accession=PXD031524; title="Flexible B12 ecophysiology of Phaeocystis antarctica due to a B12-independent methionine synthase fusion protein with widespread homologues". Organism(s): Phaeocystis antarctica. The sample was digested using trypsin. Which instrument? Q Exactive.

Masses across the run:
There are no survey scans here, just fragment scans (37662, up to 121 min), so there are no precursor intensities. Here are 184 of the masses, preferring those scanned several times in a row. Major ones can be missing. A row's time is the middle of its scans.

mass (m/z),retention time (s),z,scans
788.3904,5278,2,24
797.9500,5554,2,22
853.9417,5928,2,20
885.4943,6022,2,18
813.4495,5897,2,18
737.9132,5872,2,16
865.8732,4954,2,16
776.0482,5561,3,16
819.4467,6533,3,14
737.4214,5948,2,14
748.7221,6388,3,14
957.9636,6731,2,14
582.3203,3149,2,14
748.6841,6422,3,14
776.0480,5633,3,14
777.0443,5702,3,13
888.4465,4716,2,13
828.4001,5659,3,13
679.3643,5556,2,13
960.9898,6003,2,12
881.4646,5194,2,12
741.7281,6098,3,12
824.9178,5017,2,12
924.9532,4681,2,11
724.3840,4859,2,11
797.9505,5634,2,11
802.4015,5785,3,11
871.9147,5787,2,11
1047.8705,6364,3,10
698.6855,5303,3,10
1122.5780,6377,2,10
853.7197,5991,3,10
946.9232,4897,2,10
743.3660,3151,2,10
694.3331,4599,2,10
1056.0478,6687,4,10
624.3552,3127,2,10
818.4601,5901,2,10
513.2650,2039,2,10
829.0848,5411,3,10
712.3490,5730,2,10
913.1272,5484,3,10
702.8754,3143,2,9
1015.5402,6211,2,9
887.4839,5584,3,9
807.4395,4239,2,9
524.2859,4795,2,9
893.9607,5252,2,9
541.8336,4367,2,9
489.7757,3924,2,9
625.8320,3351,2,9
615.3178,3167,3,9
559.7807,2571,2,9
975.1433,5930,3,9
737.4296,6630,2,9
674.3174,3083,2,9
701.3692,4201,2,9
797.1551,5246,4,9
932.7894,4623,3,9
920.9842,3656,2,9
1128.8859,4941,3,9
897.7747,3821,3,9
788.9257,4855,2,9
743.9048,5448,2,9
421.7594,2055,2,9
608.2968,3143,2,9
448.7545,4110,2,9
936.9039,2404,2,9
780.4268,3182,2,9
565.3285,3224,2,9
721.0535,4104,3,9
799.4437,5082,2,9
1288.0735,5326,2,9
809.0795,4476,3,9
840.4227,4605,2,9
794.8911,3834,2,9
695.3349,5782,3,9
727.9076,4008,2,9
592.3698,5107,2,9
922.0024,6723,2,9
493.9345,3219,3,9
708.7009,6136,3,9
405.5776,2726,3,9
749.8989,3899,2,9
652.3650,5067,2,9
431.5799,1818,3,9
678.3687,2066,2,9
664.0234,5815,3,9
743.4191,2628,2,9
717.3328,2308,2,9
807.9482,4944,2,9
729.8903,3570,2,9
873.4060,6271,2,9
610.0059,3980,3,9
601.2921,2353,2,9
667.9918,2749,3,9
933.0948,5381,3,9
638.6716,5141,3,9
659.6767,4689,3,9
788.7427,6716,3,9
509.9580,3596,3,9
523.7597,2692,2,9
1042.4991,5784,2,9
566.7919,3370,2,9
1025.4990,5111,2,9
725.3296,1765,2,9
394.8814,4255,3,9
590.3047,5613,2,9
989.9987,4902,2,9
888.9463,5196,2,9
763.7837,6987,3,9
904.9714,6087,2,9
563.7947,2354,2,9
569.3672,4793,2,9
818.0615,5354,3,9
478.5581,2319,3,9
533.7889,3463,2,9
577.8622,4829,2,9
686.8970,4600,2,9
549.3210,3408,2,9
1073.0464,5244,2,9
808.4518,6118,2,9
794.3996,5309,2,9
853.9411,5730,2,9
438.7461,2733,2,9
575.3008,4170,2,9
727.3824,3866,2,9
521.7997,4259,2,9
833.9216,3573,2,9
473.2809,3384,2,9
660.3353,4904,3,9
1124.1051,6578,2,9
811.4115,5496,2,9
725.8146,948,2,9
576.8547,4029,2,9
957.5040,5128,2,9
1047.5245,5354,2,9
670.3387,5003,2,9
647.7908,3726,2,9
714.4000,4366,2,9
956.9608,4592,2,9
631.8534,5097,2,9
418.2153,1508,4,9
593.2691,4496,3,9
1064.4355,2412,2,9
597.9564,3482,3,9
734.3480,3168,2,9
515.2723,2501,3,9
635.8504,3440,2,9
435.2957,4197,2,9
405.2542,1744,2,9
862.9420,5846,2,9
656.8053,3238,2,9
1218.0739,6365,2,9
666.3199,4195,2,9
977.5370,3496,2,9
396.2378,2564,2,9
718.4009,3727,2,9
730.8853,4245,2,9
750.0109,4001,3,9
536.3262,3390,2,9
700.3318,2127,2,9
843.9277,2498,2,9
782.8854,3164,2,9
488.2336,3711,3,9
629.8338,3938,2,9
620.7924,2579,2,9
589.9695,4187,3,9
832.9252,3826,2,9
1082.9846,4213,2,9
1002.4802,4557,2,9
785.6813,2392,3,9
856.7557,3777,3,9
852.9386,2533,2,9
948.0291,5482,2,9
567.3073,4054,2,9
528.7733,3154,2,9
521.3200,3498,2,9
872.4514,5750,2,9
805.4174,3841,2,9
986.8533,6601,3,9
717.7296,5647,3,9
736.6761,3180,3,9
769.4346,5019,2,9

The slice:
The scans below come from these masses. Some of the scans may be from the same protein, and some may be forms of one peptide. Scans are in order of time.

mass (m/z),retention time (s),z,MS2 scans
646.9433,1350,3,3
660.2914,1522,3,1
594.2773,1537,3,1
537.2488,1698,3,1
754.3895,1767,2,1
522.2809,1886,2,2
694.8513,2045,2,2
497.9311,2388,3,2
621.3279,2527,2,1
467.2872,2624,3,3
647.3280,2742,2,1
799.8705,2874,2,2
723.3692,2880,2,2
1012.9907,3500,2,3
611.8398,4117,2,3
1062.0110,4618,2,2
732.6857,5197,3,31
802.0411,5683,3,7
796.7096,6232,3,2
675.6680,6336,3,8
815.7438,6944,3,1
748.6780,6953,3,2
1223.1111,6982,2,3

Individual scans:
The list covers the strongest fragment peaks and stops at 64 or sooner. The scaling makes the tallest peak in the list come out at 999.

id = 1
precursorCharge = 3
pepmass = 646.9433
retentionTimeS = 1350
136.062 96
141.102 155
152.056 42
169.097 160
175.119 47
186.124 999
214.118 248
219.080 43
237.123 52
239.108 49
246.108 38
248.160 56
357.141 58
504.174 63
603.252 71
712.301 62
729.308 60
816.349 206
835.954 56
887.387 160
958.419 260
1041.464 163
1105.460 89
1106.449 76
Peak annotations:
| m/z | ion |
|---|---|
| 186.124 | a2 |
| 214.118 | b2 |
| 219.080 | int AM(+15.99) |
| 246.108 | int SSA |
| 248.160 | y2 |
| 729.308 | y6 |
| 816.349 | y7 |
| 887.387 | y8 |
| 958.419 | y9 |
| 1041.464 | y10-CH4SO |
| 1105.460 | y10 |
| 1106.449 | b11-NH3 |
Leading candidate: NVESSAM(+15.99)VM(+15.99)AASNDDHTK
Conf.: 90%
Source protein: tRNA-binding domain-containing protein (PANT1444_LOCUS9047, A0A7S0HMM9)

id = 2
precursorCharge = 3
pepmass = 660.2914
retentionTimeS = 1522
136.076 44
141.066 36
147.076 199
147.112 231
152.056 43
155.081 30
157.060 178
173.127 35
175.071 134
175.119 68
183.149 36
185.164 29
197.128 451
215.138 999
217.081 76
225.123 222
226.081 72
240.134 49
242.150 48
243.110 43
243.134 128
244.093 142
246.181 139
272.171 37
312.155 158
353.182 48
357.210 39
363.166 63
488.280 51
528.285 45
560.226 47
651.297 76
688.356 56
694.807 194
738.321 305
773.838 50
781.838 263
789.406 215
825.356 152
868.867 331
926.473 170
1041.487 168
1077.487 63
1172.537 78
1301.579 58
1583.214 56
Peak annotations:
| m/z | ion |
|---|---|
| 147.076 | int SS-CO |
| 147.112 | y1 |
| 157.060 | int SS-H2O |
| 175.071 | int SS |
| 215.138 | a2 |
| 217.081 | int SE |
| 225.123 | b2-H2O |
| 243.110 | int NQ |
| 243.134 | b2 |
| 246.181 | y2 |
| 312.155 | b3-H2O |
| 357.210 | y3-NH3 |
| 488.280 | y4 |
| 651.297 | y11++ |
| 688.356 | y6 |
| 694.807 | y12++ |
| 738.321 | y13++ |
| 781.838 | y14++ |
| 789.406 | y7 |
| 825.356 | y15++ |
| 868.867 | y16++ |
| 926.473 | y8 |
| 1041.487 | y9 |
| 1172.537 | y10 |
| 1301.579 | y11 |
Leading candidate: ELSSSSSEMDHTEANQVK
Conf.: 90%
Source protein: Syntaxin 6/10/61 N-terminal domain-containing protein (PANT1444_LOCUS11528, A0A7S0HJV5)

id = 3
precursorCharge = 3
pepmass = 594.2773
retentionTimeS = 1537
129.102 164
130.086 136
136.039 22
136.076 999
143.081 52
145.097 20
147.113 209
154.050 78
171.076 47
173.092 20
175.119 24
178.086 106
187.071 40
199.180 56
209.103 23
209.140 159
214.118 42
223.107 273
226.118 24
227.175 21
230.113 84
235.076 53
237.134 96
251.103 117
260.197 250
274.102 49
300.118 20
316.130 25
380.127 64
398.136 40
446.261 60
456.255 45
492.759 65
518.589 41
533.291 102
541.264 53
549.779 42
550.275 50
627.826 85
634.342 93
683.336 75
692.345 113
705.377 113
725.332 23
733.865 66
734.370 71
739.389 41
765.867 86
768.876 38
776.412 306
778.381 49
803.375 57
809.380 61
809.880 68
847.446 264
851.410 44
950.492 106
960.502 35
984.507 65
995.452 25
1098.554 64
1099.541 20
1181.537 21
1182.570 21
Peak annotations:
| m/z | ion |
|---|---|
| 129.102 | y1-H2O |
| 130.086 | y1-NH3 |
| 136.076 | Y immonium |
| 143.081 | int AA |
| 145.097 | int AT-CO |
| 147.113 | y1 |
| 173.092 | int AT |
| 187.071 | int EG |
| 209.103 | int HA |
| 214.118 | int VN |
| 223.107 | a2 |
| 235.076 | int SM(+15.99) |
| 251.103 | b2 |
| 260.197 | y2 |
| 274.102 | int SGE |
| 380.127 | b3-H2O |
| 398.136 | b3 |
| 446.261 | y4 |
| 492.759 | y10++ |
| 533.291 | y5 |
| 541.264 | y11-NH3++ |
| 549.779 | y11++ |
| 627.826 | y13++ |
| 634.342 | y6 |
| 683.336 | y14-H2O++ |
| 692.345 | y14++ |
| 705.377 | y7 |
| 733.865 | y15-CH4SO++ |
| 734.370 | y15-CH4SO++ M+1 |
| 765.867 | y15++ |
| 776.412 | y8 |
| 809.380 | y16++ |
| 809.880 | y16++ M+1 |
| 847.446 | y9 |
| 984.507 | y10 |
| 1098.554 | y11 |
Leading candidate: YSM(+15.99)EGVNHAAATSGEIK
Conf.: 99%
Source protein: Ribulose bisphosphate carboxylase large chain (rbcL, G9FID8)

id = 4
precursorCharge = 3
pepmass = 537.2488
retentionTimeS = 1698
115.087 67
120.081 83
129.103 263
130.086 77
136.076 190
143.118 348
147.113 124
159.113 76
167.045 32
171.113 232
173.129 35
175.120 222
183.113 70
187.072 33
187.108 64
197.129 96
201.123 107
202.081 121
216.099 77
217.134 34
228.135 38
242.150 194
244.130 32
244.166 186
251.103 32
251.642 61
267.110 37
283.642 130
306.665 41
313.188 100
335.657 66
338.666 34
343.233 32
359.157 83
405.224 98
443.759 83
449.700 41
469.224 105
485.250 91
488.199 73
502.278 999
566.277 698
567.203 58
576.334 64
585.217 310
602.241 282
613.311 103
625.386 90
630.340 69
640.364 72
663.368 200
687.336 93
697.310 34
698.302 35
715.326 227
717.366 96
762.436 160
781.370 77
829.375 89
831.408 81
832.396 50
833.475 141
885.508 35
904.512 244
Peak annotations:
| m/z | ion |
|---|---|
| 120.081 | F immonium |
| 175.120 | y1 |
| 244.130 | b2 |
| 251.642 | y4-CH4SO++ |
| 283.642 | y4++ |
| 359.157 | b3 |
| 405.224 | y3-CH4SO |
| 449.700 | b8-H2O++ |
| 469.224 | y3 |
| 488.199 | b4 |
| 502.278 | y4-CH4SO |
| 566.277 | y4 |
| 585.217 | b5-NH3 |
| 602.241 | b5 |
| 630.340 | y5-CH4SO |
| 687.336 | a6 |
| 697.310 | b6-H2O |
| 698.302 | b6-NH3 |
| 715.326 | b6 |
| 717.366 | y6-CH4SO |
| 781.370 | y6 |
| 829.375 | b7 |
| 831.408 | y7-CH4SO |
Leading candidate: KDDENINSQPFM(+15.99)R
Conf.: 99%
Source protein: Ribulose bisphosphate carboxylase large chain (rbcL, G9FID8)

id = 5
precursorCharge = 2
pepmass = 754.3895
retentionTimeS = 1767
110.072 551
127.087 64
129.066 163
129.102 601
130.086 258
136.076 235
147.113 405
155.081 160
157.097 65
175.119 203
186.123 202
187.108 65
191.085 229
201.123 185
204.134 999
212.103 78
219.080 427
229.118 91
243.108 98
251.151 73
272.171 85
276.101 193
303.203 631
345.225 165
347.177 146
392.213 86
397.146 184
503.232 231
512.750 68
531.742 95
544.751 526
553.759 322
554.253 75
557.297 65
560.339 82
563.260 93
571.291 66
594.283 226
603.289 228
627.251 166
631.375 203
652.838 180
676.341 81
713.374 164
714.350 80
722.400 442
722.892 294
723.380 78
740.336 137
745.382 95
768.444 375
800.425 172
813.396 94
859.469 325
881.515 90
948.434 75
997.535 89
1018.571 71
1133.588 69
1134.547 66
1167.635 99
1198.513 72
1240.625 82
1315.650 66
Peak annotations:
| m/z | ion |
|---|---|
| 110.072 | H immonium |
| 129.066 | int AG |
| 129.102 | y1-H2O |
| 130.086 | y1-NH3 |
| 147.113 | y1 |
| 155.081 | b2-CH4SO |
| 157.097 | int GV |
| 186.123 | y2-H2O |
| 187.108 | y2-NH3 |
| 191.085 | a2 |
| 201.123 | int TV |
| 204.134 | y2 |
| 212.103 | b3-CH4SO |
| 219.080 | b2 |
| 251.151 | int HI |
| 276.101 | b3 |
| 303.203 | y3 |
| 503.232 | b10++ |
| 544.751 | b11-H2O++ |
| 553.759 | b11++ |
| 560.339 | y6 |
| 563.260 | b6-CH4SO |
| 594.283 | b12-H2O++ |
| 603.289 | b12++ |
| 627.251 | b6 |
| 631.375 | y7 |
| 676.341 | b7-CH4SO |
| 740.336 | b7 |
| 745.382 | parent-H2O++ |
| 768.444 | y8 |
| 813.396 | b8-CH4SO |
| 881.515 | y9 |
| 948.434 | b9 |
| 1018.571 | y10 |
| 1133.588 | y11 |
Leading candidate: M(+15.99)AGVDHIHAGTVVGK
Conf.: 99%
Source protein: Ribulose bisphosphate carboxylase large chain (rbcL, G9FID8)

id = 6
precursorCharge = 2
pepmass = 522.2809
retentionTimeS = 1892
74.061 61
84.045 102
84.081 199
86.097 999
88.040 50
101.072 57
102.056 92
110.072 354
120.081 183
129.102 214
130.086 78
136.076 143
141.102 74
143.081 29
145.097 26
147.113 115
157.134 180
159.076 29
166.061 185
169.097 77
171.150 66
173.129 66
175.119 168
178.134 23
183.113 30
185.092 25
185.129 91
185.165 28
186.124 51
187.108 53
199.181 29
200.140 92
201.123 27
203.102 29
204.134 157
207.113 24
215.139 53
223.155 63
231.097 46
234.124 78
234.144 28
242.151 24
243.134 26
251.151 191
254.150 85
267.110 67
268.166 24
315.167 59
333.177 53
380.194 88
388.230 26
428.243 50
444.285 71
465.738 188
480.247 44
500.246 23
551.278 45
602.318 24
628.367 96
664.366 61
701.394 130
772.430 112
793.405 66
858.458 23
Peak annotations:
| m/z | ion |
|---|---|
| 84.045 | E-H2O immonium |
| 84.081 | K-NH3 immonium |
| 86.097 | L/I immonium |
| 102.056 | E immonium |
| 110.072 | H immonium |
| 120.081 | F immonium |
| 129.102 | y1-H2O |
| 130.086 | y1-NH3 |
| 147.113 | y1 |
| 157.134 | int IA-CO |
| 185.129 | int IA |
| 186.124 | y2-H2O |
| 187.108 | y2-NH3 |
| 204.134 | y2 |
| 215.139 | int EI-CO |
| 223.155 | a2 |
| 243.134 | int EI |
| 251.151 | b2 |
| 267.110 | int HE |
| 315.167 | y3-H2O |
| 333.177 | y3 |
| 380.194 | b3 |
| 465.738 | y8++ |
| 480.247 | y4 |
| 551.278 | y5 |
| 664.366 | y6 |
| 793.405 | y7 |
Leading candidate: IHEIAFEGK
Conf.: 99%
Source protein: Glycerol-3-phosphate dehydrogenase [NAD(+)] (PANT1444_LOCUS14173, A0A7S0EXZ6)

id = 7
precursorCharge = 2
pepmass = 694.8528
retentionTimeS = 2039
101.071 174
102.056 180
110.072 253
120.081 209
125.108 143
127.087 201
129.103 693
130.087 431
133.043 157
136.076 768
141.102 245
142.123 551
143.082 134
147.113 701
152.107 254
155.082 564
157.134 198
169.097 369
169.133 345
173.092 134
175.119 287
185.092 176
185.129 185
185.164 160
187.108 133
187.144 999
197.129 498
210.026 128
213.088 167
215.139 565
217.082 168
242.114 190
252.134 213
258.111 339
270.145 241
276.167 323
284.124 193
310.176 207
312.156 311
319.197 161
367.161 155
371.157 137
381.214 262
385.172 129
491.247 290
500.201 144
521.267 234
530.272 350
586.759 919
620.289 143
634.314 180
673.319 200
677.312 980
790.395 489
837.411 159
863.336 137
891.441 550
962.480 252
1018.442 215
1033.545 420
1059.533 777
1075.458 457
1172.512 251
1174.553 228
Peak annotations:
| m/z | ion |
|---|---|
| 102.056 | E immonium |
| 129.103 | y1-H2O |
| 130.087 | y1-NH3 |
| 147.113 | y1 |
| 187.144 | a2 |
| 197.129 | b2-H2O |
| 215.139 | b2 |
| 252.134 | int PAT-H2O |
| 270.145 | int PAT |
| 284.124 | int DPA |
| 312.156 | b3-H2O |
| 319.197 | y3 |
| 385.172 | int TDPA |
| 491.247 | y5 |
| 521.267 | y11-H2O++ |
| 530.272 | y11++ |
| 620.289 | y6 |
| 677.312 | y7 |
| 790.395 | y8 |
| 891.441 | y9 |
| 962.480 | y10 |
| 1059.533 | y11 |
| 1174.553 | y12 |
Leading candidate: LTDPATLGEGDTAK
Conf.: 99%
Source protein: Histidine kinase/HSP90-like ATPase domain-containing protein (PANT1444_LOCUS7623, A0A7S0EG96)

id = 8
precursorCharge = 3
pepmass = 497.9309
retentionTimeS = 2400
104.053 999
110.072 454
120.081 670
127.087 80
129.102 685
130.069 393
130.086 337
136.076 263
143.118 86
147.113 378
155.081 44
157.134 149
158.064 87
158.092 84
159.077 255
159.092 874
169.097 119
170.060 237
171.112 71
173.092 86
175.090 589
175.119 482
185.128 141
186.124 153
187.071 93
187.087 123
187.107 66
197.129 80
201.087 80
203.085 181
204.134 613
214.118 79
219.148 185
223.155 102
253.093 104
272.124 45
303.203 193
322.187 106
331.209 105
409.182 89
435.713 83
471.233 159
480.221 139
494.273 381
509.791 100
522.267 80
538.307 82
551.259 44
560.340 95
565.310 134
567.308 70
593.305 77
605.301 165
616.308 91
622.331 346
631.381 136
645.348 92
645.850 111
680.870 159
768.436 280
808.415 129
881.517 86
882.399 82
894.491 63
Relative to scan 5, the neutral mass is about 15.99 Da lighter. Shared peaks include that scan's y1, y2, y3, y6, y7, y8 and y9. Moved by the same mass: that scan's b2 to 203.085.
Peak annotations:
| m/z | ion |
|---|---|
| 104.053 | M immonium |
| 110.072 | H immonium |
| 129.102 | y1-H2O |
| 130.086 | y1-NH3 |
| 147.113 | y1 |
| 175.090 | a2 |
| 186.124 | y2-H2O |
| 187.107 | y2-NH3 |
| 203.085 | b2 |
| 204.134 | y2 |
| 272.124 | int GVD |
| 303.203 | y3 |
| 322.187 | int IHA |
| 409.182 | int GVDH |
| 509.791 | y10++ |
| 560.340 | y6 |
| 567.308 | y11++ |
| 631.381 | y7 |
| 645.348 | y13++ |
| 645.850 | y13++ M+1 |
| 680.870 | y14++ |
| 768.436 | y8 |
| 881.517 | y9 |
Leading candidate: MAGVDHIHAGTVVGK
Conf.: 99%
Source protein: Ribulose bisphosphate carboxylase large chain (rbcL, G9FID8)

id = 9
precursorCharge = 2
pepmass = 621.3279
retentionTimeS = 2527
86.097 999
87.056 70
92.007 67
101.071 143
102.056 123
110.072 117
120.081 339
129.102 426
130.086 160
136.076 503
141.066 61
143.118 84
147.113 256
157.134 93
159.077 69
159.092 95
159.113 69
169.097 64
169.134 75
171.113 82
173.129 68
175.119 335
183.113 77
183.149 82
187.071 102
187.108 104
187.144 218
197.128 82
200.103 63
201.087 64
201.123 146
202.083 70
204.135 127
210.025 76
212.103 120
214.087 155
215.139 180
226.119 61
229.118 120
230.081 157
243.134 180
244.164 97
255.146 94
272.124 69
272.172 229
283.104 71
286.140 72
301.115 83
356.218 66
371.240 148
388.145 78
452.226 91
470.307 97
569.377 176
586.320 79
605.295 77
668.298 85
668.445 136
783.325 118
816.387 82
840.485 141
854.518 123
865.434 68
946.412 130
Peak annotations:
| m/z | ion |
|---|---|
| 87.056 | N immonium |
| 102.056 | E immonium |
| 159.077 | a2 |
| 175.119 | y1 |
| 187.071 | b2 |
| 255.146 | y2-NH3 |
| 272.172 | y2 |
| 283.104 | b3-H2O |
| 301.115 | b3 |
| 371.240 | y3 |
| 388.145 | b4 |
| 470.307 | y4 |
| 569.377 | y5 |
| 668.445 | y6 |
| 854.518 | y8 |
Leading candidate: (+42.01)-GSNSGEVVVVPR
Conf.: 99%
Source protein: UBC core domain-containing protein (PANT1444_LOCUS11090, A0A7S0ENE2)

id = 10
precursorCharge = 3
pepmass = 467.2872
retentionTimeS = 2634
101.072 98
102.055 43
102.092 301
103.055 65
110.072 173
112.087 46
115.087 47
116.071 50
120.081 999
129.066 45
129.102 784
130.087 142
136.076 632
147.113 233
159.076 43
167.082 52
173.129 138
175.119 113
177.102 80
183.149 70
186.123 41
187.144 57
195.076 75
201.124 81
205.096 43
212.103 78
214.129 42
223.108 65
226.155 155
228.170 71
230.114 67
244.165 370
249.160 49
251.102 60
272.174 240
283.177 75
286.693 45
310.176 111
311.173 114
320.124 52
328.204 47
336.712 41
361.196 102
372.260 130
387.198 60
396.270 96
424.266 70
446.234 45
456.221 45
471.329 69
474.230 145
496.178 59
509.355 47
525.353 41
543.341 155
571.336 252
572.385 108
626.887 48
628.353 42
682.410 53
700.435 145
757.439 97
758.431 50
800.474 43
Peak annotations:
| m/z | ion |
|---|---|
| 112.087 | R-NH3 immonium |
| 120.081 | F immonium |
| 129.102 | y1-H2O |
| 130.087 | y1-NH3 |
| 147.113 | y1 |
| 177.102 | a2 |
| 205.096 | b2 |
| 212.103 | int GAT-H2O |
| 226.155 | y2-H2O |
| 230.114 | int GAT |
| 244.165 | y2 |
| 286.693 | y5++ |
| 361.196 | b3 |
| 372.260 | y3 |
| 471.329 | y4 |
| 572.385 | y5 |
| 626.887 | y12++ |
| 682.410 | b6-H2O |
| 700.435 | y7 |
| 757.439 | b7 |
Leading candidate: FGRP(+15.99)LLGATVKPK
Conf.: 35%
Source protein: Ribulose bisphosphate carboxylase large chain (rbcL, G9FID8), if the peptide is right

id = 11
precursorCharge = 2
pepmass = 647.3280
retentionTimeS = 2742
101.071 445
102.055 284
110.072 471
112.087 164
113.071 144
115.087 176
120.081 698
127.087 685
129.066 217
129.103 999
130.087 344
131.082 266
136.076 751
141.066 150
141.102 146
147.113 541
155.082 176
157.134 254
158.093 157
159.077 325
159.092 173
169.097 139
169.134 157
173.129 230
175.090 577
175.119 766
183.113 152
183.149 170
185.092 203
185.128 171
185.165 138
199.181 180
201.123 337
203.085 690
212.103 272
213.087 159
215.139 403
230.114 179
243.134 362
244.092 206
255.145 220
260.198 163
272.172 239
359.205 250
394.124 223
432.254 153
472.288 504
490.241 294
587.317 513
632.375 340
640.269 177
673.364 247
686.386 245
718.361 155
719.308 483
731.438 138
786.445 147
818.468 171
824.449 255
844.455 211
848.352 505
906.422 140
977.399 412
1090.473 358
Peak annotations:
| m/z | ion |
|---|---|
| 112.087 | R-NH3 immonium |
| 129.103 | a2 |
| 158.093 | y1-NH3 |
| 175.119 | y1 |
| 432.254 | y4 |
| 632.375 | y6 |
| 731.438 | y7 |
| 818.468 | y8 |
Leading candidate: GVGDM(+15.99)SVSLGLSR
Conf.: 90%
Source protein: UBC core domain-containing protein (PANT1444_LOCUS11090, A0A7S0ENE2)

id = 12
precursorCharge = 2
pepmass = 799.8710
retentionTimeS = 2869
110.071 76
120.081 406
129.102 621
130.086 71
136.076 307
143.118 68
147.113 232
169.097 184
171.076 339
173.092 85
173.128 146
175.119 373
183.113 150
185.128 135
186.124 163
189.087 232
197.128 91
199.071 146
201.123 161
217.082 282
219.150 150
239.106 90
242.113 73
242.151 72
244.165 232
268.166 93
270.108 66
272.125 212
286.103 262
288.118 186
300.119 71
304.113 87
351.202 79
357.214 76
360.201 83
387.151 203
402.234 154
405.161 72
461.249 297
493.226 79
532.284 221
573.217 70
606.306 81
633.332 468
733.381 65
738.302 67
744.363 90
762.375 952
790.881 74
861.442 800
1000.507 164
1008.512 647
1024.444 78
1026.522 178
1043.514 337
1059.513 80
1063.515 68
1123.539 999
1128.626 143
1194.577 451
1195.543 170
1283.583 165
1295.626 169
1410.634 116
Peak annotations:
| m/z | ion |
|---|---|
| 120.081 | F immonium |
| 171.076 | b2-H2O |
| 173.092 | int TA |
| 175.119 | y1 |
| 189.087 | b2 |
| 199.071 | int TD-H2O |
| 217.082 | int TD |
| 270.108 | int DTA-H2O |
| 286.103 | b3-H2O |
| 288.118 | int DTA |
| 304.113 | b3 |
| 360.201 | y3 |
| 387.151 | b4-H2O |
| 405.161 | b4 |
| 461.249 | y4 |
| 532.284 | y5 |
| 573.217 | b6-H2O |
| 633.332 | y6 |
| 738.302 | b7 |
| 744.363 | y7-H2O |
| 762.375 | y7 |
| 861.442 | y8 |
| 1008.512 | y9 |
| 1123.539 | y10 |
| 1194.577 | y11 |
| 1295.626 | y12 |
Leading candidate: STDTADFVETATANR
Conf.: 99%
Source protein: Ribulose bisphosphate carboxylase large chain (rbcL, G9FID8)

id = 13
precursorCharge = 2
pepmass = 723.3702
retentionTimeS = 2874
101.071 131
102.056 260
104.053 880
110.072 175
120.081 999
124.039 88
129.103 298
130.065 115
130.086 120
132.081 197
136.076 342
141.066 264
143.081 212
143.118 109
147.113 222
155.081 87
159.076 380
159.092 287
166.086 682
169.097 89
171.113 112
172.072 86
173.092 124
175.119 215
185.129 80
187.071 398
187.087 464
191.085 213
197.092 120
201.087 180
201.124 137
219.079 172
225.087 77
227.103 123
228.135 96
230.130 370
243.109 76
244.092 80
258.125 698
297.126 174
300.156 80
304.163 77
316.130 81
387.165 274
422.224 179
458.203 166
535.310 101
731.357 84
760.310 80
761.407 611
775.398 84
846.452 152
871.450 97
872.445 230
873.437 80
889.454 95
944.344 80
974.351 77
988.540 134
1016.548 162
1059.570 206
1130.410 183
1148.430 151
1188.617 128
Peak annotations:
| m/z | ion |
|---|---|
| 101.071 | Q immonium |
| 102.056 | E immonium |
| 129.103 | y1-H2O |
| 130.086 | y1-NH3 |
| 147.113 | y1 |
| 159.092 | W immonium |
| 230.130 | a2 |
| 258.125 | b2 |
| 300.156 | int EAV |
| 387.165 | b3 |
| 422.224 | y4 |
| 458.203 | b4 |
| 535.310 | y5 |
| 761.407 | y7 |
| 871.450 | y8-H2O |
| 872.445 | y8-NH3 |
| 889.454 | y8 |
| 988.540 | y9 |
| 1059.570 | y10 |
| 1188.617 | y11 |
Leading candidate: AWEAVQPELSTSK
Conf.: 99%
Source protein: tRNA-binding domain-containing protein (PANT1444_LOCUS9047, A0A7S0HMM9)

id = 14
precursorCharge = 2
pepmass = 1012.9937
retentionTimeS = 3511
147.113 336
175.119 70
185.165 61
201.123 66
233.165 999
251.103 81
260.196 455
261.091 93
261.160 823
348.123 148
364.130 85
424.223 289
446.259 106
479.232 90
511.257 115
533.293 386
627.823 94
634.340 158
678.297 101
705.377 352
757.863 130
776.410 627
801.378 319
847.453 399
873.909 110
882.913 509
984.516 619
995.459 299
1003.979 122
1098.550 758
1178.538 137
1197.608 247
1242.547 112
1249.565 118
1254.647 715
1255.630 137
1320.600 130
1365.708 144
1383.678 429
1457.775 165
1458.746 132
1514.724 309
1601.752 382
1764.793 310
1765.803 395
Relative to scan 3, the neutral mass is about 244.16 Da heavier. Shared peaks include that scan's y5, y6, y7, y8, y9, y10, y11 and y13++.
Peak annotations:
| m/z | ion |
|---|---|
| 147.113 | y1 |
| 233.165 | a2 |
| 251.103 | int YS |
| 260.196 | y2 |
| 261.091 | int ME |
| 261.160 | b2 |
| 348.123 | int SME |
| 424.223 | b3 |
| 446.259 | y4 |
| 511.257 | b4 |
| 533.293 | y5 |
| 627.823 | y13++ |
| 634.340 | y6 |
| 705.377 | y7 |
| 757.863 | y15++ |
| 776.410 | y8 |
| 801.378 | y16++ |
| 847.453 | y9 |
| 873.909 | y17-H2O++ |
| 882.913 | y17++ |
| 984.516 | y10 |
| 1003.979 | parent-H2O++ |
| 1098.550 | y11 |
| 1178.538 | b10 |
| 1197.608 | y12 |
| 1249.565 | b11 |
| 1254.647 | y13 |
| 1320.600 | b12 |
| 1383.678 | y14 |
| 1514.724 | y15 |
| 1601.752 | y16 |
| 1764.793 | y17 |
| 1765.803 | b17 |
Leading candidate: FLYSMEGVNHAAATSGEIK
Conf.: 99%
Source protein: Ribulose bisphosphate carboxylase large chain (rbcL, G9FID8)

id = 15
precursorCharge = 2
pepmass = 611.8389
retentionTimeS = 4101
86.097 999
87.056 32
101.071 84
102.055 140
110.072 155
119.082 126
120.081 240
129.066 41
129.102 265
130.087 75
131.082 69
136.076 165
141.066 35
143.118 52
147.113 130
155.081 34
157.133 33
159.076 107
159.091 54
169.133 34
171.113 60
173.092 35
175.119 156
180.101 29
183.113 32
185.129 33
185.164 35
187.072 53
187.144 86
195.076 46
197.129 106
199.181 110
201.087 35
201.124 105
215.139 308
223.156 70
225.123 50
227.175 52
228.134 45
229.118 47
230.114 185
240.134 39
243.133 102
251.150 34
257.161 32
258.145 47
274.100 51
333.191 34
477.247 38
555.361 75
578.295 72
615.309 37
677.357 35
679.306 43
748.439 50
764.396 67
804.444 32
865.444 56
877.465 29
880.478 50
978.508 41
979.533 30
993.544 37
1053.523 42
Peak annotations:
| m/z | ion |
|---|---|
| 86.097 | L/I immonium |
| 102.055 | a1 |
| 129.102 | y1-H2O |
| 130.087 | y1-NH3 |
| 147.113 | y1 |
| 159.091 | W immonium |
| 215.139 | a2 |
| 225.123 | b2-H2O |
| 240.134 | int VTG-H2O |
| 243.133 | b2 |
| 258.145 | int VTG |
| 333.191 | y2 |
| 477.247 | y4 |
| 578.295 | y5 |
| 677.357 | y6 |
| 764.396 | y7 |
| 865.444 | y8 |
| 978.508 | y9 |
Leading candidate: ELLTSVTGSWK selected as M+2
Conf.: 90%
Source protein: Peroxisomal membrane protein MPV17 (PANT1444_LOCUS20023, A0A6T7UAW2)

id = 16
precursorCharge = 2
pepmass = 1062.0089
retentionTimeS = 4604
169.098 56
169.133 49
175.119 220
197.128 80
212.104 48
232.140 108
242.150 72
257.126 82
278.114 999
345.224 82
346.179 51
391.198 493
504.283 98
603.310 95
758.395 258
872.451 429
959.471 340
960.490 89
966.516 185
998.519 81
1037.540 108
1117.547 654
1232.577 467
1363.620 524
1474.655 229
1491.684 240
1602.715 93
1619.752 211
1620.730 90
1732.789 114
Peak annotations:
| m/z | ion |
|---|---|
| 175.119 | y1 |
| 232.140 | y2 |
| 242.150 | int LQ |
| 257.126 | int QQ |
| 278.114 | b2 |
| 345.224 | y3 |
| 391.198 | b3 |
| 504.283 | b4 |
| 603.310 | y5 |
| 872.451 | y8 |
| 959.471 | y9 |
| 1117.547 | y11 |
| 1232.577 | y12 |
| 1363.620 | y13 |
| 1474.655 | y14-NH3 |
| 1491.684 | y14 |
| 1602.715 | y15-NH3 |
Leading candidate: YNILQQMDGTSPTAEEIGR
Conf.: 99%
Source protein: mitochondrial processing peptidase (PANT1444_LOCUS12372, A0A7S0ERV0)

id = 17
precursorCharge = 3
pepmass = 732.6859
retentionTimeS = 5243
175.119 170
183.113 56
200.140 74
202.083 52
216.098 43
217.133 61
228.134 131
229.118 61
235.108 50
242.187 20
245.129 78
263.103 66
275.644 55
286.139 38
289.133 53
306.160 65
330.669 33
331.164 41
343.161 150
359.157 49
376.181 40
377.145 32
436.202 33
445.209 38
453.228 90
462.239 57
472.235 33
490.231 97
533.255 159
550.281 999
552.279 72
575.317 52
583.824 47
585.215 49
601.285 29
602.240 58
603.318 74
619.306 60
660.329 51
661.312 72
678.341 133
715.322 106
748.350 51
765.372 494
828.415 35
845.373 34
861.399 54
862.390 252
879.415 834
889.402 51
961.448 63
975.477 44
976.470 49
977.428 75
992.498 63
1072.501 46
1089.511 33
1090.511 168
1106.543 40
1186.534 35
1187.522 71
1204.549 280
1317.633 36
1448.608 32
Peak annotations:
| m/z | ion |
|---|---|
| 175.119 | y1 |
| 200.140 | a3 |
| 202.083 | int NS |
| 216.098 | int SQ |
| 217.133 | int PF-CO |
| 228.134 | b3 |
| 229.118 | int LD |
| 235.108 | int DF-CO |
| 242.187 | int LK |
| 245.129 | int PF |
| 263.103 | int DF |
| 275.644 | y4++ |
| 286.139 | int GLD |
| 289.133 | y2-NH3 |
| 306.160 | y2 |
| 331.164 | y5-NH3++ |
| 343.161 | b4 |
| 359.157 | int KDD |
| 436.202 | y3-NH3 |
| 453.228 | y3 |
| 462.239 | a5 |
| 472.235 | b9-H2O++ |
| 490.231 | b5 |
| 533.255 | y4-NH3 |
| 550.281 | y4 |
| 575.317 | a6 |
| 603.318 | b6 |
| 661.312 | y5-NH3 |
| 678.341 | y5 |
| 748.350 | y6-NH3 |
| 765.372 | y6 |
| 861.399 | y7-H2O |
| 862.390 | y7-NH3 |
| 879.415 | y7 |
| 975.477 | y8-NH3 |
| 992.498 | y8 |
| 1072.501 | b10-H2O |
| 1089.511 | y9-NH3 |
| 1090.511 | b10 |
| 1106.543 | y9 |
| 1186.534 | b11-H2O |
| 1187.522 | b11-NH3 |
| 1204.549 | b11 |
| 1317.633 | b12 |
| 1448.608 | y12-NH3 |
Leading candidate: GGLDFLKDDENINSQPFMR
Conf.: 99%
Source protein: Ribulose bisphosphate carboxylase large chain (rbcL, G9FID8)

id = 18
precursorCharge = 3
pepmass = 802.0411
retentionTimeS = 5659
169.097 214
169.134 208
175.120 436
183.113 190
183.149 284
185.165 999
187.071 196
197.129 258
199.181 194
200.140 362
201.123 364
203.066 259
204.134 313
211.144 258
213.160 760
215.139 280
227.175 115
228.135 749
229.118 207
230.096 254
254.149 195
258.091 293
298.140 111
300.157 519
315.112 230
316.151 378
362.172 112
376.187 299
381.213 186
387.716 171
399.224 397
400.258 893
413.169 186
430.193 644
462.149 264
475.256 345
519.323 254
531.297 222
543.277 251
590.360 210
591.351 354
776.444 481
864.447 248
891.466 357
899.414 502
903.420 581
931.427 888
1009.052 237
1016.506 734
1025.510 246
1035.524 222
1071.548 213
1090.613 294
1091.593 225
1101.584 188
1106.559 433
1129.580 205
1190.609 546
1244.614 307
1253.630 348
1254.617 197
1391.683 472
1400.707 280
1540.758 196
Peak annotations:
| m/z | ion |
|---|---|
| 200.140 | y3-NH3++ |
| 203.066 | b2 |
| 298.140 | b3-H2O |
| 315.112 | int PC(+57.02)G |
| 316.151 | b3 |
| 387.716 | y6-H2O++ |
| 413.169 | b4-NH3 |
| 430.193 | b4 |
| 462.149 | int PC(+57.02)GM(+15.99) |
| 543.277 | b5 |
| 931.427 | y15++ |
| 1035.524 | y8 |
| 1106.559 | y9 |
| 1253.630 | y10 |
| 1400.707 | y11 |
| 1540.758 | y13-CH4SO |
Leading candidate: SDINLPC(+57.02)GM(+15.99)FFAQDW(+31.99)ASLRK
Conf.: 35%
Source protein: Ribulose bisphosphate carboxylase large chain (rbcL, G9FID8), if the peptide is right

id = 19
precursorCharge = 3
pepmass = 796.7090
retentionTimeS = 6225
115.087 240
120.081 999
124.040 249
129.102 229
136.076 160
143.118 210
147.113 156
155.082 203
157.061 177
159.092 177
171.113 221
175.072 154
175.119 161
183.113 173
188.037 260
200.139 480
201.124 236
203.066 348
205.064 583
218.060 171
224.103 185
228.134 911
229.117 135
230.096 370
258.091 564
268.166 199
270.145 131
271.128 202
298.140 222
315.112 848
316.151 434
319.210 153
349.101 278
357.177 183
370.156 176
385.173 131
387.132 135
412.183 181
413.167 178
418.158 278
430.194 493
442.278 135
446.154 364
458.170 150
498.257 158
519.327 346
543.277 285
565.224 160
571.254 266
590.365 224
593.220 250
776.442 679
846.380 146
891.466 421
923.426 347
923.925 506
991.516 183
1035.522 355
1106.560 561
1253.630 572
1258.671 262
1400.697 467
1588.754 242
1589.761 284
Peak annotations:
| m/z | ion |
|---|---|
| 120.081 | F immonium |
| 129.102 | y1-H2O |
| 147.113 | y1 |
| 159.092 | W immonium |
| 175.072 | a2 |
| 200.139 | y3-NH3++ |
| 203.066 | b2 |
| 298.140 | b3-H2O |
| 315.112 | int PC(+57.02)G |
| 316.151 | b3 |
| 349.101 | int C(+57.02)GM |
| 412.183 | b4-H2O |
| 413.167 | b4-NH3 |
| 430.194 | b4 |
| 446.154 | int PC(+57.02)GM |
| 543.277 | b5 |
| 593.220 | int PC(+57.02)GMF |
| 923.426 | y15++ |
| 923.925 | y15++ M+1 |
| 1035.522 | y8 |
| 1106.560 | y9 |
| 1253.630 | y10 |
| 1400.697 | y11 |
| 1588.754 | y13 |
| 1589.761 | y13 M+1 |
Leading candidate: SDINLPC(+57.02)GMFFAQDW(+31.99)ASLRK
Conf.: 80%
Source protein: Ribulose bisphosphate carboxylase large chain (rbcL, G9FID8), if the peptide is right

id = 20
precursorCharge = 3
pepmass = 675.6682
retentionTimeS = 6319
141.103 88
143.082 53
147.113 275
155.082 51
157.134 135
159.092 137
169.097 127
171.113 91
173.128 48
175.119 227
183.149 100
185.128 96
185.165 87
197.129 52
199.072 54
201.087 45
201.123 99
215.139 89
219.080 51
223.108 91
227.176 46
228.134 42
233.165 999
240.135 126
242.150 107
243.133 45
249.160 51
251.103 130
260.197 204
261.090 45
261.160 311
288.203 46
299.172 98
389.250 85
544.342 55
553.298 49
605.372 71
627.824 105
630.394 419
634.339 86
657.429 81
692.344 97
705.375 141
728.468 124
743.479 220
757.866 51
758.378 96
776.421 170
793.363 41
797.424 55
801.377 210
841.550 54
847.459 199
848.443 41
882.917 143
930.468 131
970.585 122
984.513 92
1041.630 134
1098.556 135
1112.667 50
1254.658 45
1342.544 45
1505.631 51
The same neutral mass as scan 14, in a different charge state, but 47 min later. The peaks in common include scan 14's y9, y10, y11, y13, y13++, y15++, y16++ and y17++.
Peak annotations:
| m/z | ion |
|---|---|
| 143.082 | int AA |
| 147.113 | y1 |
| 215.139 | int EI-CO |
| 219.080 | int SM |
| 223.108 | int YS-CO |
| 233.165 | a2 |
| 243.133 | int EI |
| 251.103 | int YS |
| 260.197 | y2 |
| 261.090 | int ME |
| 261.160 | b2 |
| 627.824 | y13++ |
| 634.339 | y6 |
| 692.344 | y14++ |
| 705.375 | y7 |
| 757.866 | y15++ |
| 776.421 | y8 |
| 801.377 | y16++ |
| 847.459 | y9 |
| 882.917 | y17++ |
| 930.468 | y18-H2O++ |
| 984.513 | y10 |
| 1098.556 | y11 |
| 1254.658 | y13 |
Leading candidate: FLYSMEGVNHAAATSGEIK
Conf.: 90%
Source protein: Ribulose bisphosphate carboxylase large chain (rbcL, G9FID8)

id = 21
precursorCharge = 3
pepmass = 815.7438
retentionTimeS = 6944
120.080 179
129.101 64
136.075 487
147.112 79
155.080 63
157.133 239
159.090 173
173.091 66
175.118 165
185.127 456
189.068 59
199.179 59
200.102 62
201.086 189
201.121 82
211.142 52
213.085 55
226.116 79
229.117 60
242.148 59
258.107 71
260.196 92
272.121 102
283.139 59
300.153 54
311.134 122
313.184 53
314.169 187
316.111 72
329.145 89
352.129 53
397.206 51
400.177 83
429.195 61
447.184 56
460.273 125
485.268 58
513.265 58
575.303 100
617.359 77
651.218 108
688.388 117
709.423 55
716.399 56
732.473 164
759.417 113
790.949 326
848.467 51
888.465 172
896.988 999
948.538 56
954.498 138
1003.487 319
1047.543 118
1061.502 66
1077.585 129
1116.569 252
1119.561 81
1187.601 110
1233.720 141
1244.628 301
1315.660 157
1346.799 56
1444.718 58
Peak annotations:
| m/z | ion |
|---|---|
| 120.080 | F immonium |
| 136.075 | Y immonium |
| 157.133 | int AI-CO |
| 159.090 | W immonium |
| 175.118 | y1 |
| 185.127 | int AI |
| 189.068 | b2 |
| 201.121 | int DI-CO |
| 213.085 | int DP |
| 229.117 | int DI |
| 352.129 | b3 |
| 447.184 | int PDYA |
| 617.359 | y10++ |
| 709.423 | y12++ |
| 732.473 | y6 |
| 790.949 | y13++ |
| 848.467 | y14++ |
| 888.465 | y15-NH3++ |
| 896.988 | y15++ |
| 948.538 | y8 |
| 954.498 | y16++ |
| 1047.543 | y17++ |
| 1077.585 | y9 |
| 1233.720 | y10 |
| 1346.799 | y11 |
Leading candidate: MGYWDPDYAIK(+28.03)ETDILALFR
Conf.: 90%
Source protein: Ribulose bisphosphate carboxylase large chain (rbcL, G9FID8)

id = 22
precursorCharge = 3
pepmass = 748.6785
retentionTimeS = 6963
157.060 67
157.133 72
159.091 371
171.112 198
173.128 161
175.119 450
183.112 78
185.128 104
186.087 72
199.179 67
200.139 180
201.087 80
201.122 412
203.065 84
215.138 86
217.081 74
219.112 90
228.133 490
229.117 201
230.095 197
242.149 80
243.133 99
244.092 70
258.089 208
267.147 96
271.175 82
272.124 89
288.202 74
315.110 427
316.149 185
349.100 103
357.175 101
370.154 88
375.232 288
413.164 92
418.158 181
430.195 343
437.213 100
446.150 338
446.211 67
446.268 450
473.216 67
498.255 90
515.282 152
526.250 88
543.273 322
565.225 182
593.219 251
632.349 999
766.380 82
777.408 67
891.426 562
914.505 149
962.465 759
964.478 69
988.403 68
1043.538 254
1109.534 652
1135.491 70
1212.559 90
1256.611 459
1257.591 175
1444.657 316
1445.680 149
Peak annotations:
| m/z | ion |
|---|---|
| 159.091 | W immonium |
| 173.128 | int SL-CO |
| 175.119 | y1 |
| 183.112 | int SL-H2O |
| 200.139 | int IN-CO |
| 201.122 | int SL |
| 203.065 | b2 |
| 219.112 | int FA |
| 228.133 | int IN |
| 229.117 | int DI |
| 230.095 | int PC(+57.02)-CO |
| 244.092 | int QD |
| 258.089 | int PC(+57.02) |
| 271.175 | y2-NH3 |
| 288.202 | y2 |
| 315.110 | int PC(+57.02)G |
| 316.149 | b3 |
| 349.100 | int C(+57.02)GM |
| 375.232 | y3 |
| 413.164 | b4-NH3 |
| 430.195 | b4 |
| 437.213 | y7-H2O++ |
| 446.150 | int PC(+57.02)GM |
| 446.211 | y7++ |
| 446.268 | y4 |
| 473.216 | y8-NH3++ |
| 515.282 | a5 |
| 526.250 | b5-NH3 |
| 543.273 | b5 |
| 593.219 | int PC(+57.02)GMF |
| 891.426 | y7 |
| 962.465 | y8 |
| 988.403 | b9 |
| 1109.534 | y9 |
| 1135.491 | b10 |
| 1256.611 | y10 |
| 1444.657 | y12 |
Leading candidate: SDINLPC(+57.02)GMFFAQDW(+15.99)ASLR
Conf.: 99%
Source protein: Ribulose bisphosphate carboxylase large chain (rbcL, G9FID8)

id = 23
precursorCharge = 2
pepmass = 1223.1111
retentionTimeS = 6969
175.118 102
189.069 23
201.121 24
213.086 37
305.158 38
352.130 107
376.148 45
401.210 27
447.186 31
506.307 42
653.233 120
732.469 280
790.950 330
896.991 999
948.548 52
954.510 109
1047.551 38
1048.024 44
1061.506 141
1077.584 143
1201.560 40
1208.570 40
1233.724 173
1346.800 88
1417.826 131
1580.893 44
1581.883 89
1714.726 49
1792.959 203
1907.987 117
The same neutral mass as scan 21, at another charge and at about the same time. The peaks in common include that scan's y8, y9, y10, y11, y13++, y15++, y16++ and y17++.
Peak annotations:
| m/z | ion |
|---|---|
| 175.118 | y1 |
| 189.069 | b2 |
| 213.086 | int DP |
| 305.158 | y2-NH3 |
| 352.130 | b3 |
| 376.148 | int PDY |
| 447.186 | int PDYA |
| 506.307 | y4 |
| 653.233 | b5 |
| 732.469 | y6 |
| 790.950 | y13++ |
| 896.991 | y15++ |
| 948.548 | y8 |
| 954.510 | y16++ |
| 1047.551 | y17++ |
| 1077.584 | y9 |
| 1233.724 | y10 |
| 1346.800 | y11 |
| 1417.826 | y12 |
| 1580.893 | y13 |
| 1792.959 | y15 |
| 1907.987 | y16 |
Leading candidate: MGYWDPDYAIK(+28.03)ETDILALFR
Conf.: 90%
Source protein: Ribulose bisphosphate carboxylase large chain (rbcL, G9FID8)

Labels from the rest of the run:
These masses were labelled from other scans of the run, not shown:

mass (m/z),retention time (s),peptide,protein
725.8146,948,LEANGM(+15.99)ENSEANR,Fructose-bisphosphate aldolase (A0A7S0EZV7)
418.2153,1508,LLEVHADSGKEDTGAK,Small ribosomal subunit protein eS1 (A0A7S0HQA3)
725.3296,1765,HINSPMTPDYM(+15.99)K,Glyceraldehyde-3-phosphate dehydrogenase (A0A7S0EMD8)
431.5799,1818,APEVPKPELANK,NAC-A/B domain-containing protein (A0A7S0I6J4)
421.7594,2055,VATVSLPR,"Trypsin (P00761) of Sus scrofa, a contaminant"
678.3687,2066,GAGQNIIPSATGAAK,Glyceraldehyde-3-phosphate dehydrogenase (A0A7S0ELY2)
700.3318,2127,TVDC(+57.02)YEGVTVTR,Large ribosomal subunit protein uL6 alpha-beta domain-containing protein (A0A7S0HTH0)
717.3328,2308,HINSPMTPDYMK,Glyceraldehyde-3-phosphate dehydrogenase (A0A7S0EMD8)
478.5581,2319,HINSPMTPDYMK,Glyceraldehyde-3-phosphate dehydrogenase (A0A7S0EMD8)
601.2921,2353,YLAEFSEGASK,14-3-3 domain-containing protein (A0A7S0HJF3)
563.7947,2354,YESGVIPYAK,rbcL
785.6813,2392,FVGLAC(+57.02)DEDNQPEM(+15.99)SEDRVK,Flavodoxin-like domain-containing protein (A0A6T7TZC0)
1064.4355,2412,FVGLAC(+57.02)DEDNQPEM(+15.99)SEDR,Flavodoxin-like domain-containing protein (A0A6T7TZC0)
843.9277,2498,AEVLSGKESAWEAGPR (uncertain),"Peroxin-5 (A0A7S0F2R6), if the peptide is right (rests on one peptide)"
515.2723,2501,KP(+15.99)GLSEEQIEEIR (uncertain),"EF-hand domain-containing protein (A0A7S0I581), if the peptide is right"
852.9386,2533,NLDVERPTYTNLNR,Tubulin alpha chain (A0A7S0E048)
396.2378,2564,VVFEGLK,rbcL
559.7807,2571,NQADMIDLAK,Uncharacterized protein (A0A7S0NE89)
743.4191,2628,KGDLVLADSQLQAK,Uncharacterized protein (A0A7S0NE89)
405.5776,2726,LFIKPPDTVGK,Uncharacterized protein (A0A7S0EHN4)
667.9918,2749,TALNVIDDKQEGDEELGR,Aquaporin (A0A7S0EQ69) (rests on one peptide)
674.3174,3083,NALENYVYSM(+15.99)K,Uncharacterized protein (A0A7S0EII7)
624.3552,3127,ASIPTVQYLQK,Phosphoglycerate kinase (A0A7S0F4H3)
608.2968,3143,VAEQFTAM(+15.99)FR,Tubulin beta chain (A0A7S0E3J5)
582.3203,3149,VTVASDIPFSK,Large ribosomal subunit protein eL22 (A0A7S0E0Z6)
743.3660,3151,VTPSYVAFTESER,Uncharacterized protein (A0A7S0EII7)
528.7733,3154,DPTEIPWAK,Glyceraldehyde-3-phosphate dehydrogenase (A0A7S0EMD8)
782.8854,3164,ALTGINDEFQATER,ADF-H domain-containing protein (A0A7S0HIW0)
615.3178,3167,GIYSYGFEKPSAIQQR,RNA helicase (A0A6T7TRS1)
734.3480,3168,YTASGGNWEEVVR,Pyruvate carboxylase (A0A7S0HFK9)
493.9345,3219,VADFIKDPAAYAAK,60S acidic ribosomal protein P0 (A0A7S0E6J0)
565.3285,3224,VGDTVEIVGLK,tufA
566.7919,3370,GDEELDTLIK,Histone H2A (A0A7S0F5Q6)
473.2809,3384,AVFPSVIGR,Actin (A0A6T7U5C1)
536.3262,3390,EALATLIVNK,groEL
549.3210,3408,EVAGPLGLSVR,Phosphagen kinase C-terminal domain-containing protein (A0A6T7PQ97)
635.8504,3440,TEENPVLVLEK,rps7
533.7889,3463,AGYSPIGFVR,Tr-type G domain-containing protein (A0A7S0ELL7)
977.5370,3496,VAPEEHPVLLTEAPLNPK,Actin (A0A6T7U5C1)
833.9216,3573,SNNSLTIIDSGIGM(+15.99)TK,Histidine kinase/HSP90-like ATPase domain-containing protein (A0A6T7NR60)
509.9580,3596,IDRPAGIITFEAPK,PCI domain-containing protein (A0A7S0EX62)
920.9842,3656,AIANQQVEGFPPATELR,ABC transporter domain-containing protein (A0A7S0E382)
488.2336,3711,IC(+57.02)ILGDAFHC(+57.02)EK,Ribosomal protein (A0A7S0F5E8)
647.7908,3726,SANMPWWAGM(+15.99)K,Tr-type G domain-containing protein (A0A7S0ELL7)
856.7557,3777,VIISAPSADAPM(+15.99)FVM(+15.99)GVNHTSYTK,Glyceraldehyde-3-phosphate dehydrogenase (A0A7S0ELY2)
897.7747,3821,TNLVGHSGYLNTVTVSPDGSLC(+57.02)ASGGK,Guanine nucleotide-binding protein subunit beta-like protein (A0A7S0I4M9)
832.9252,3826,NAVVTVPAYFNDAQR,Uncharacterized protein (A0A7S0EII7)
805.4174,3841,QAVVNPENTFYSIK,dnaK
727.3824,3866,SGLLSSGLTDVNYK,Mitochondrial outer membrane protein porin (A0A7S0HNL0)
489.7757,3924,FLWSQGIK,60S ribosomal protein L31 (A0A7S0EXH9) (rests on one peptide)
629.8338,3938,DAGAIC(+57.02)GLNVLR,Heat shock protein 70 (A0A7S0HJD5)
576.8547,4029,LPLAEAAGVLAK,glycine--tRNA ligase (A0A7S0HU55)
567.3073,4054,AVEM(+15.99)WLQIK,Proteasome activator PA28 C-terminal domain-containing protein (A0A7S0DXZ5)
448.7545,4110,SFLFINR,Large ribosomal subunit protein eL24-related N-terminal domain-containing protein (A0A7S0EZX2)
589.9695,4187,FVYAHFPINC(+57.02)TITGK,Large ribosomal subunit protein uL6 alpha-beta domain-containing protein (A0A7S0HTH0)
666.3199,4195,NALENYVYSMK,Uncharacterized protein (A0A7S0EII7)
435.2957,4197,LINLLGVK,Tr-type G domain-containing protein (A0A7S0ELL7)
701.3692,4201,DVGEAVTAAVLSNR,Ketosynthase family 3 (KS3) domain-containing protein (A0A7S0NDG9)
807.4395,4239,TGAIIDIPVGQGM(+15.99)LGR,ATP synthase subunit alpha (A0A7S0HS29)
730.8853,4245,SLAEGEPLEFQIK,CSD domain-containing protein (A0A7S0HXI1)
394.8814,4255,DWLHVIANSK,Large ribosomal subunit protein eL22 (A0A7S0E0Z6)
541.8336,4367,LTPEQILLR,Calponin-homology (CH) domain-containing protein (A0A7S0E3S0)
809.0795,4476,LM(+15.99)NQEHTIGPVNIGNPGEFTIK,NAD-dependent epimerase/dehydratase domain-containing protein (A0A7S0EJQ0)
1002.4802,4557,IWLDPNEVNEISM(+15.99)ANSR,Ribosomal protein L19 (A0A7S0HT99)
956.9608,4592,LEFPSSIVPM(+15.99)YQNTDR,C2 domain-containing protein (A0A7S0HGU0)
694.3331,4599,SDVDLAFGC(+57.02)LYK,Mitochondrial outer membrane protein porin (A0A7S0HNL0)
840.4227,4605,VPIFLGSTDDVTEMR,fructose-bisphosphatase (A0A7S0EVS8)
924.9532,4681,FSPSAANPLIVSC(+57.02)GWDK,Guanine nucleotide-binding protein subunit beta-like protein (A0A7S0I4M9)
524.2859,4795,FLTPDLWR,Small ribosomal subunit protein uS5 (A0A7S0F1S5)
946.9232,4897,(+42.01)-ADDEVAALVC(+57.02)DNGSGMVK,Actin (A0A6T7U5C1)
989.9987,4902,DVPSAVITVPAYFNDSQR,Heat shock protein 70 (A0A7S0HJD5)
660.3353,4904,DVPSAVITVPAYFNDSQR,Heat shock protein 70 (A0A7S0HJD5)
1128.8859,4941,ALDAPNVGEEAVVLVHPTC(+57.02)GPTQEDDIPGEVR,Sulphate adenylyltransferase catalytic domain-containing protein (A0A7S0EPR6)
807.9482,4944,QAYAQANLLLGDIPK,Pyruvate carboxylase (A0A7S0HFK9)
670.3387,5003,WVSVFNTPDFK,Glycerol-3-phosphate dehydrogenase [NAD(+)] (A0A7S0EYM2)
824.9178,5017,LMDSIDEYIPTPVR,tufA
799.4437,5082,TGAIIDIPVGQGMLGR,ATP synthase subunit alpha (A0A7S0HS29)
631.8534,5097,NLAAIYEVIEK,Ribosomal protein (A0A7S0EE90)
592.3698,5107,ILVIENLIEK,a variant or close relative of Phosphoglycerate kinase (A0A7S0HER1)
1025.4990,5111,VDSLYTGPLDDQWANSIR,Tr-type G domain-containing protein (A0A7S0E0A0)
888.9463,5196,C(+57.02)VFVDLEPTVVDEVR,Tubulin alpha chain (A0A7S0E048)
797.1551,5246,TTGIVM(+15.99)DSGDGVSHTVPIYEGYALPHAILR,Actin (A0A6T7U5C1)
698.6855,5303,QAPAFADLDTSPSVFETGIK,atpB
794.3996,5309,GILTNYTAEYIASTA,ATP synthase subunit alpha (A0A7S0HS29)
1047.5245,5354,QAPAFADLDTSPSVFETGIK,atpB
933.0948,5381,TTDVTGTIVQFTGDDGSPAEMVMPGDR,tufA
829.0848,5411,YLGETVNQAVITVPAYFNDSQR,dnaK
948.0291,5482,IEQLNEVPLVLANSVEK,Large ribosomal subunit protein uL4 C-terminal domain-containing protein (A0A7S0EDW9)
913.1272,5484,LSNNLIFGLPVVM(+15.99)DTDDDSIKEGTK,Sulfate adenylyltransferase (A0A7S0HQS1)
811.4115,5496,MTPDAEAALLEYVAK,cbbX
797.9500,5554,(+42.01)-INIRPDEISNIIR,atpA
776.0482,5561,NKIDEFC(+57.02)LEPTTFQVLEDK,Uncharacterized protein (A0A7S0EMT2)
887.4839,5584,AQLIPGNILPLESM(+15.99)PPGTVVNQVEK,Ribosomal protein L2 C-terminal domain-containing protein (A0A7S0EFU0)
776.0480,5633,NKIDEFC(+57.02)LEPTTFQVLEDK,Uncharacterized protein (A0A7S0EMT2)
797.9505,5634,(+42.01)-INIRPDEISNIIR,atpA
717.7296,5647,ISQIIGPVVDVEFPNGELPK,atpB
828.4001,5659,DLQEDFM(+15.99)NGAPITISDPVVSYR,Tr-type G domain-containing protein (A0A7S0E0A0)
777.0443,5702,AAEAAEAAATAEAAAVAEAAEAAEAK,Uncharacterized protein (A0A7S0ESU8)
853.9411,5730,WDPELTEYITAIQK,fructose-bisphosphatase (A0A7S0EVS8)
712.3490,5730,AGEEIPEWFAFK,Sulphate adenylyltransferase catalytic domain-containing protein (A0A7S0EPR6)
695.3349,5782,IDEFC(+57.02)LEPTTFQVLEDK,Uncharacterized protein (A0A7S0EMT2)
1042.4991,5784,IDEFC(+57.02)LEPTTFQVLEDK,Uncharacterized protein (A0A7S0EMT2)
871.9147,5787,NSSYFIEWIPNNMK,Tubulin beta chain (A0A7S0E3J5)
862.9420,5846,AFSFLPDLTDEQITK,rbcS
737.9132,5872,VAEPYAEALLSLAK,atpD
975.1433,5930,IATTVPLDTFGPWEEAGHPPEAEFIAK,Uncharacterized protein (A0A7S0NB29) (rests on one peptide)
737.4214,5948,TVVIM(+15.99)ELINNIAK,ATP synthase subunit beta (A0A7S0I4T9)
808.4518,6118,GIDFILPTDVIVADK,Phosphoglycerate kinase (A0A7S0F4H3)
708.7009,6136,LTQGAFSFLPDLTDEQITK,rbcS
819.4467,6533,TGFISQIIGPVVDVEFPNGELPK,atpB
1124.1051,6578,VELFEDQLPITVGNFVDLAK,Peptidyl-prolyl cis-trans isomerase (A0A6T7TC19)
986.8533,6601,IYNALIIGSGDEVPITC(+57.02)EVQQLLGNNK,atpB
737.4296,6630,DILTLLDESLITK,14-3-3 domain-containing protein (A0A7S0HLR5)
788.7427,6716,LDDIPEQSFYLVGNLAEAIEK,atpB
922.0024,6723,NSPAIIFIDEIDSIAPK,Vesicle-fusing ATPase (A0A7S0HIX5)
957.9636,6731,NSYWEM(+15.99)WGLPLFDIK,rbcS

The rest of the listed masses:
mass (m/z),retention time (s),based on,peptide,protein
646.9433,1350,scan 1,NVESSAM(+15.99)VM(+15.99)AASNDDHTK,tRNA-binding domain-containing protein (A0A7S0HMM9)
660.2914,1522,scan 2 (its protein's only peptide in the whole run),ELSSSSSEMDHTEANQVK,Syntaxin 6/10/61 N-terminal domain-containing protein (A0A7S0HJV5) (rests on one peptide)
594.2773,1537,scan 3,YSM(+15.99)EGVNHAAATSGEIK,rbcL
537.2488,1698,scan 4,KDDENINSQPFM(+15.99)R,rbcL
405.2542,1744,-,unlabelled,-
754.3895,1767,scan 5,M(+15.99)AGVDHIHAGTVVGK,rbcL
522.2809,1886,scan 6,IHEIAFEGK,Glycerol-3-phosphate dehydrogenase [NAD(+)] (A0A7S0EXZ6)
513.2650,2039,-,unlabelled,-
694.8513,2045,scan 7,LTDPATLGEGDTAK,Histidine kinase/HSP90-like ATPase domain-containing protein (A0A7S0EG96)
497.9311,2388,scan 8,MAGVDHIHAGTVVGK,rbcL
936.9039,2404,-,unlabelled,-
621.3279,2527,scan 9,(+42.01)-GSNSGEVVVVPR,UBC core domain-containing protein (A0A7S0ENE2)
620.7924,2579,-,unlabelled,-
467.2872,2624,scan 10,FGRP(+15.99)LLGATVKPK (only a guess),"rbcL, if the peptide is right"
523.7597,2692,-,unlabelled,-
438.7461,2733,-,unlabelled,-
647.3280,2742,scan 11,GVGDM(+15.99)SVSLGLSR,UBC core domain-containing protein (A0A7S0ENE2)
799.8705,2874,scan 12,STDTADFVETATANR,rbcL
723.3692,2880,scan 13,AWEAVQPELSTSK,tRNA-binding domain-containing protein (A0A7S0HMM9)
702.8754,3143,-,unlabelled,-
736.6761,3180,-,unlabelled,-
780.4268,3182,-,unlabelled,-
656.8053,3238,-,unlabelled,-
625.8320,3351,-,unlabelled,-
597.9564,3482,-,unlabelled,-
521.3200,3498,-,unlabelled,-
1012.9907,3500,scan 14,FLYSMEGVNHAAATSGEIK,rbcL
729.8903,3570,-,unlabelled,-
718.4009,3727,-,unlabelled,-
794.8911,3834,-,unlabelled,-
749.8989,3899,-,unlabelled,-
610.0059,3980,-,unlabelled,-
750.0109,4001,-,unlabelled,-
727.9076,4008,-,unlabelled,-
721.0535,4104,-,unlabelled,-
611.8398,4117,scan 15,ELLTSVTGSWK selected as M+2,Peroxisomal membrane protein MPV17 (A0A6T7UAW2)
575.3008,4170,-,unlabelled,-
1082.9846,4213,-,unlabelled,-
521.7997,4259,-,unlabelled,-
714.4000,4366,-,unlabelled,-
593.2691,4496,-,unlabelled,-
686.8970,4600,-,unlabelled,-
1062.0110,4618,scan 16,YNILQQMDGTSPTAEEIGR,mitochondrial processing peptidase (A0A7S0ERV0)
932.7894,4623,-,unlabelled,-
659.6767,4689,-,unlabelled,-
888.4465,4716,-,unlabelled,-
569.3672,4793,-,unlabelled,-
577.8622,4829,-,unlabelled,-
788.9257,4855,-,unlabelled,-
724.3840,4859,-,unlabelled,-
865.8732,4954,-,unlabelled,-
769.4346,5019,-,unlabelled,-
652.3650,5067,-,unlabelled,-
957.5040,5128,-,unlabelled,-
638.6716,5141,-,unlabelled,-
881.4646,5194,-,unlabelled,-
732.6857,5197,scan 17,GGLDFLKDDENINSQPFMR,rbcL
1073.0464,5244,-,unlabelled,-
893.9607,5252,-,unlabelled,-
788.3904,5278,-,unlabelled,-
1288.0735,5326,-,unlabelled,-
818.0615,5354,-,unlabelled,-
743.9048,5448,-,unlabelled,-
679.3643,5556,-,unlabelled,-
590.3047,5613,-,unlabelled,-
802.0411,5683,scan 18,SDINLPC(+57.02)GM(+15.99)FFAQDW(+31.99)ASLRK (only a guess),"rbcL, if the peptide is right"
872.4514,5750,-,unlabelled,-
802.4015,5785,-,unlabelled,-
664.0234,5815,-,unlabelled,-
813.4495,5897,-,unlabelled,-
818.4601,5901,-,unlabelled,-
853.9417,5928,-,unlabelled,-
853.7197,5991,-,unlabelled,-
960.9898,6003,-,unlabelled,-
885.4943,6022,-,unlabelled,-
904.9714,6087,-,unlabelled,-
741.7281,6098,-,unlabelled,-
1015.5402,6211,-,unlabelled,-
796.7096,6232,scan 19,SDINLPC(+57.02)GMFFAQDW(+31.99)ASLRK (uncertain),"rbcL, if the peptide is right"
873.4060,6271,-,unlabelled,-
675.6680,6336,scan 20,FLYSMEGVNHAAATSGEIK,rbcL
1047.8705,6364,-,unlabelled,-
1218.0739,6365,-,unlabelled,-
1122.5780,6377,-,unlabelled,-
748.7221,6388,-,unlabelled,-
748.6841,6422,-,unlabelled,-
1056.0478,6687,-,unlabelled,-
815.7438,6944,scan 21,MGYWDPDYAIK(+28.03)ETDILALFR,rbcL
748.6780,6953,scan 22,SDINLPC(+57.02)GMFFAQDW(+15.99)ASLR,rbcL
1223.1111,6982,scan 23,MGYWDPDYAIK(+28.03)ETDILALFR,rbcL
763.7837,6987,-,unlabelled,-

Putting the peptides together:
- Scans 1 and 13: 2 peptides of tRNA-binding domain-containing protein (PANT1444_LOCUS9047, A0A7S0HMM9). These scans cover residues 92-109 and 149-161 of its 190 residues.
- Scans 3, 4, 5, 8, 12, 14, 17, 20, 21, 22 and 23: 8 peptides of Ribulose bisphosphate carboxylase large chain (rbcL, G9FID8). These scans cover residues 26-45, 199-217, 222-240, 323-337, 357-375 and 474-488 of its 488 residues. Scans 10, 18 and 19 may belong here too.
- Scans 9 and 11: 2 peptides of UBC core domain-containing protein (PANT1444_LOCUS11090, A0A7S0ENE2). These scans cover residues 2-13 and 27-39 of its 149 residues.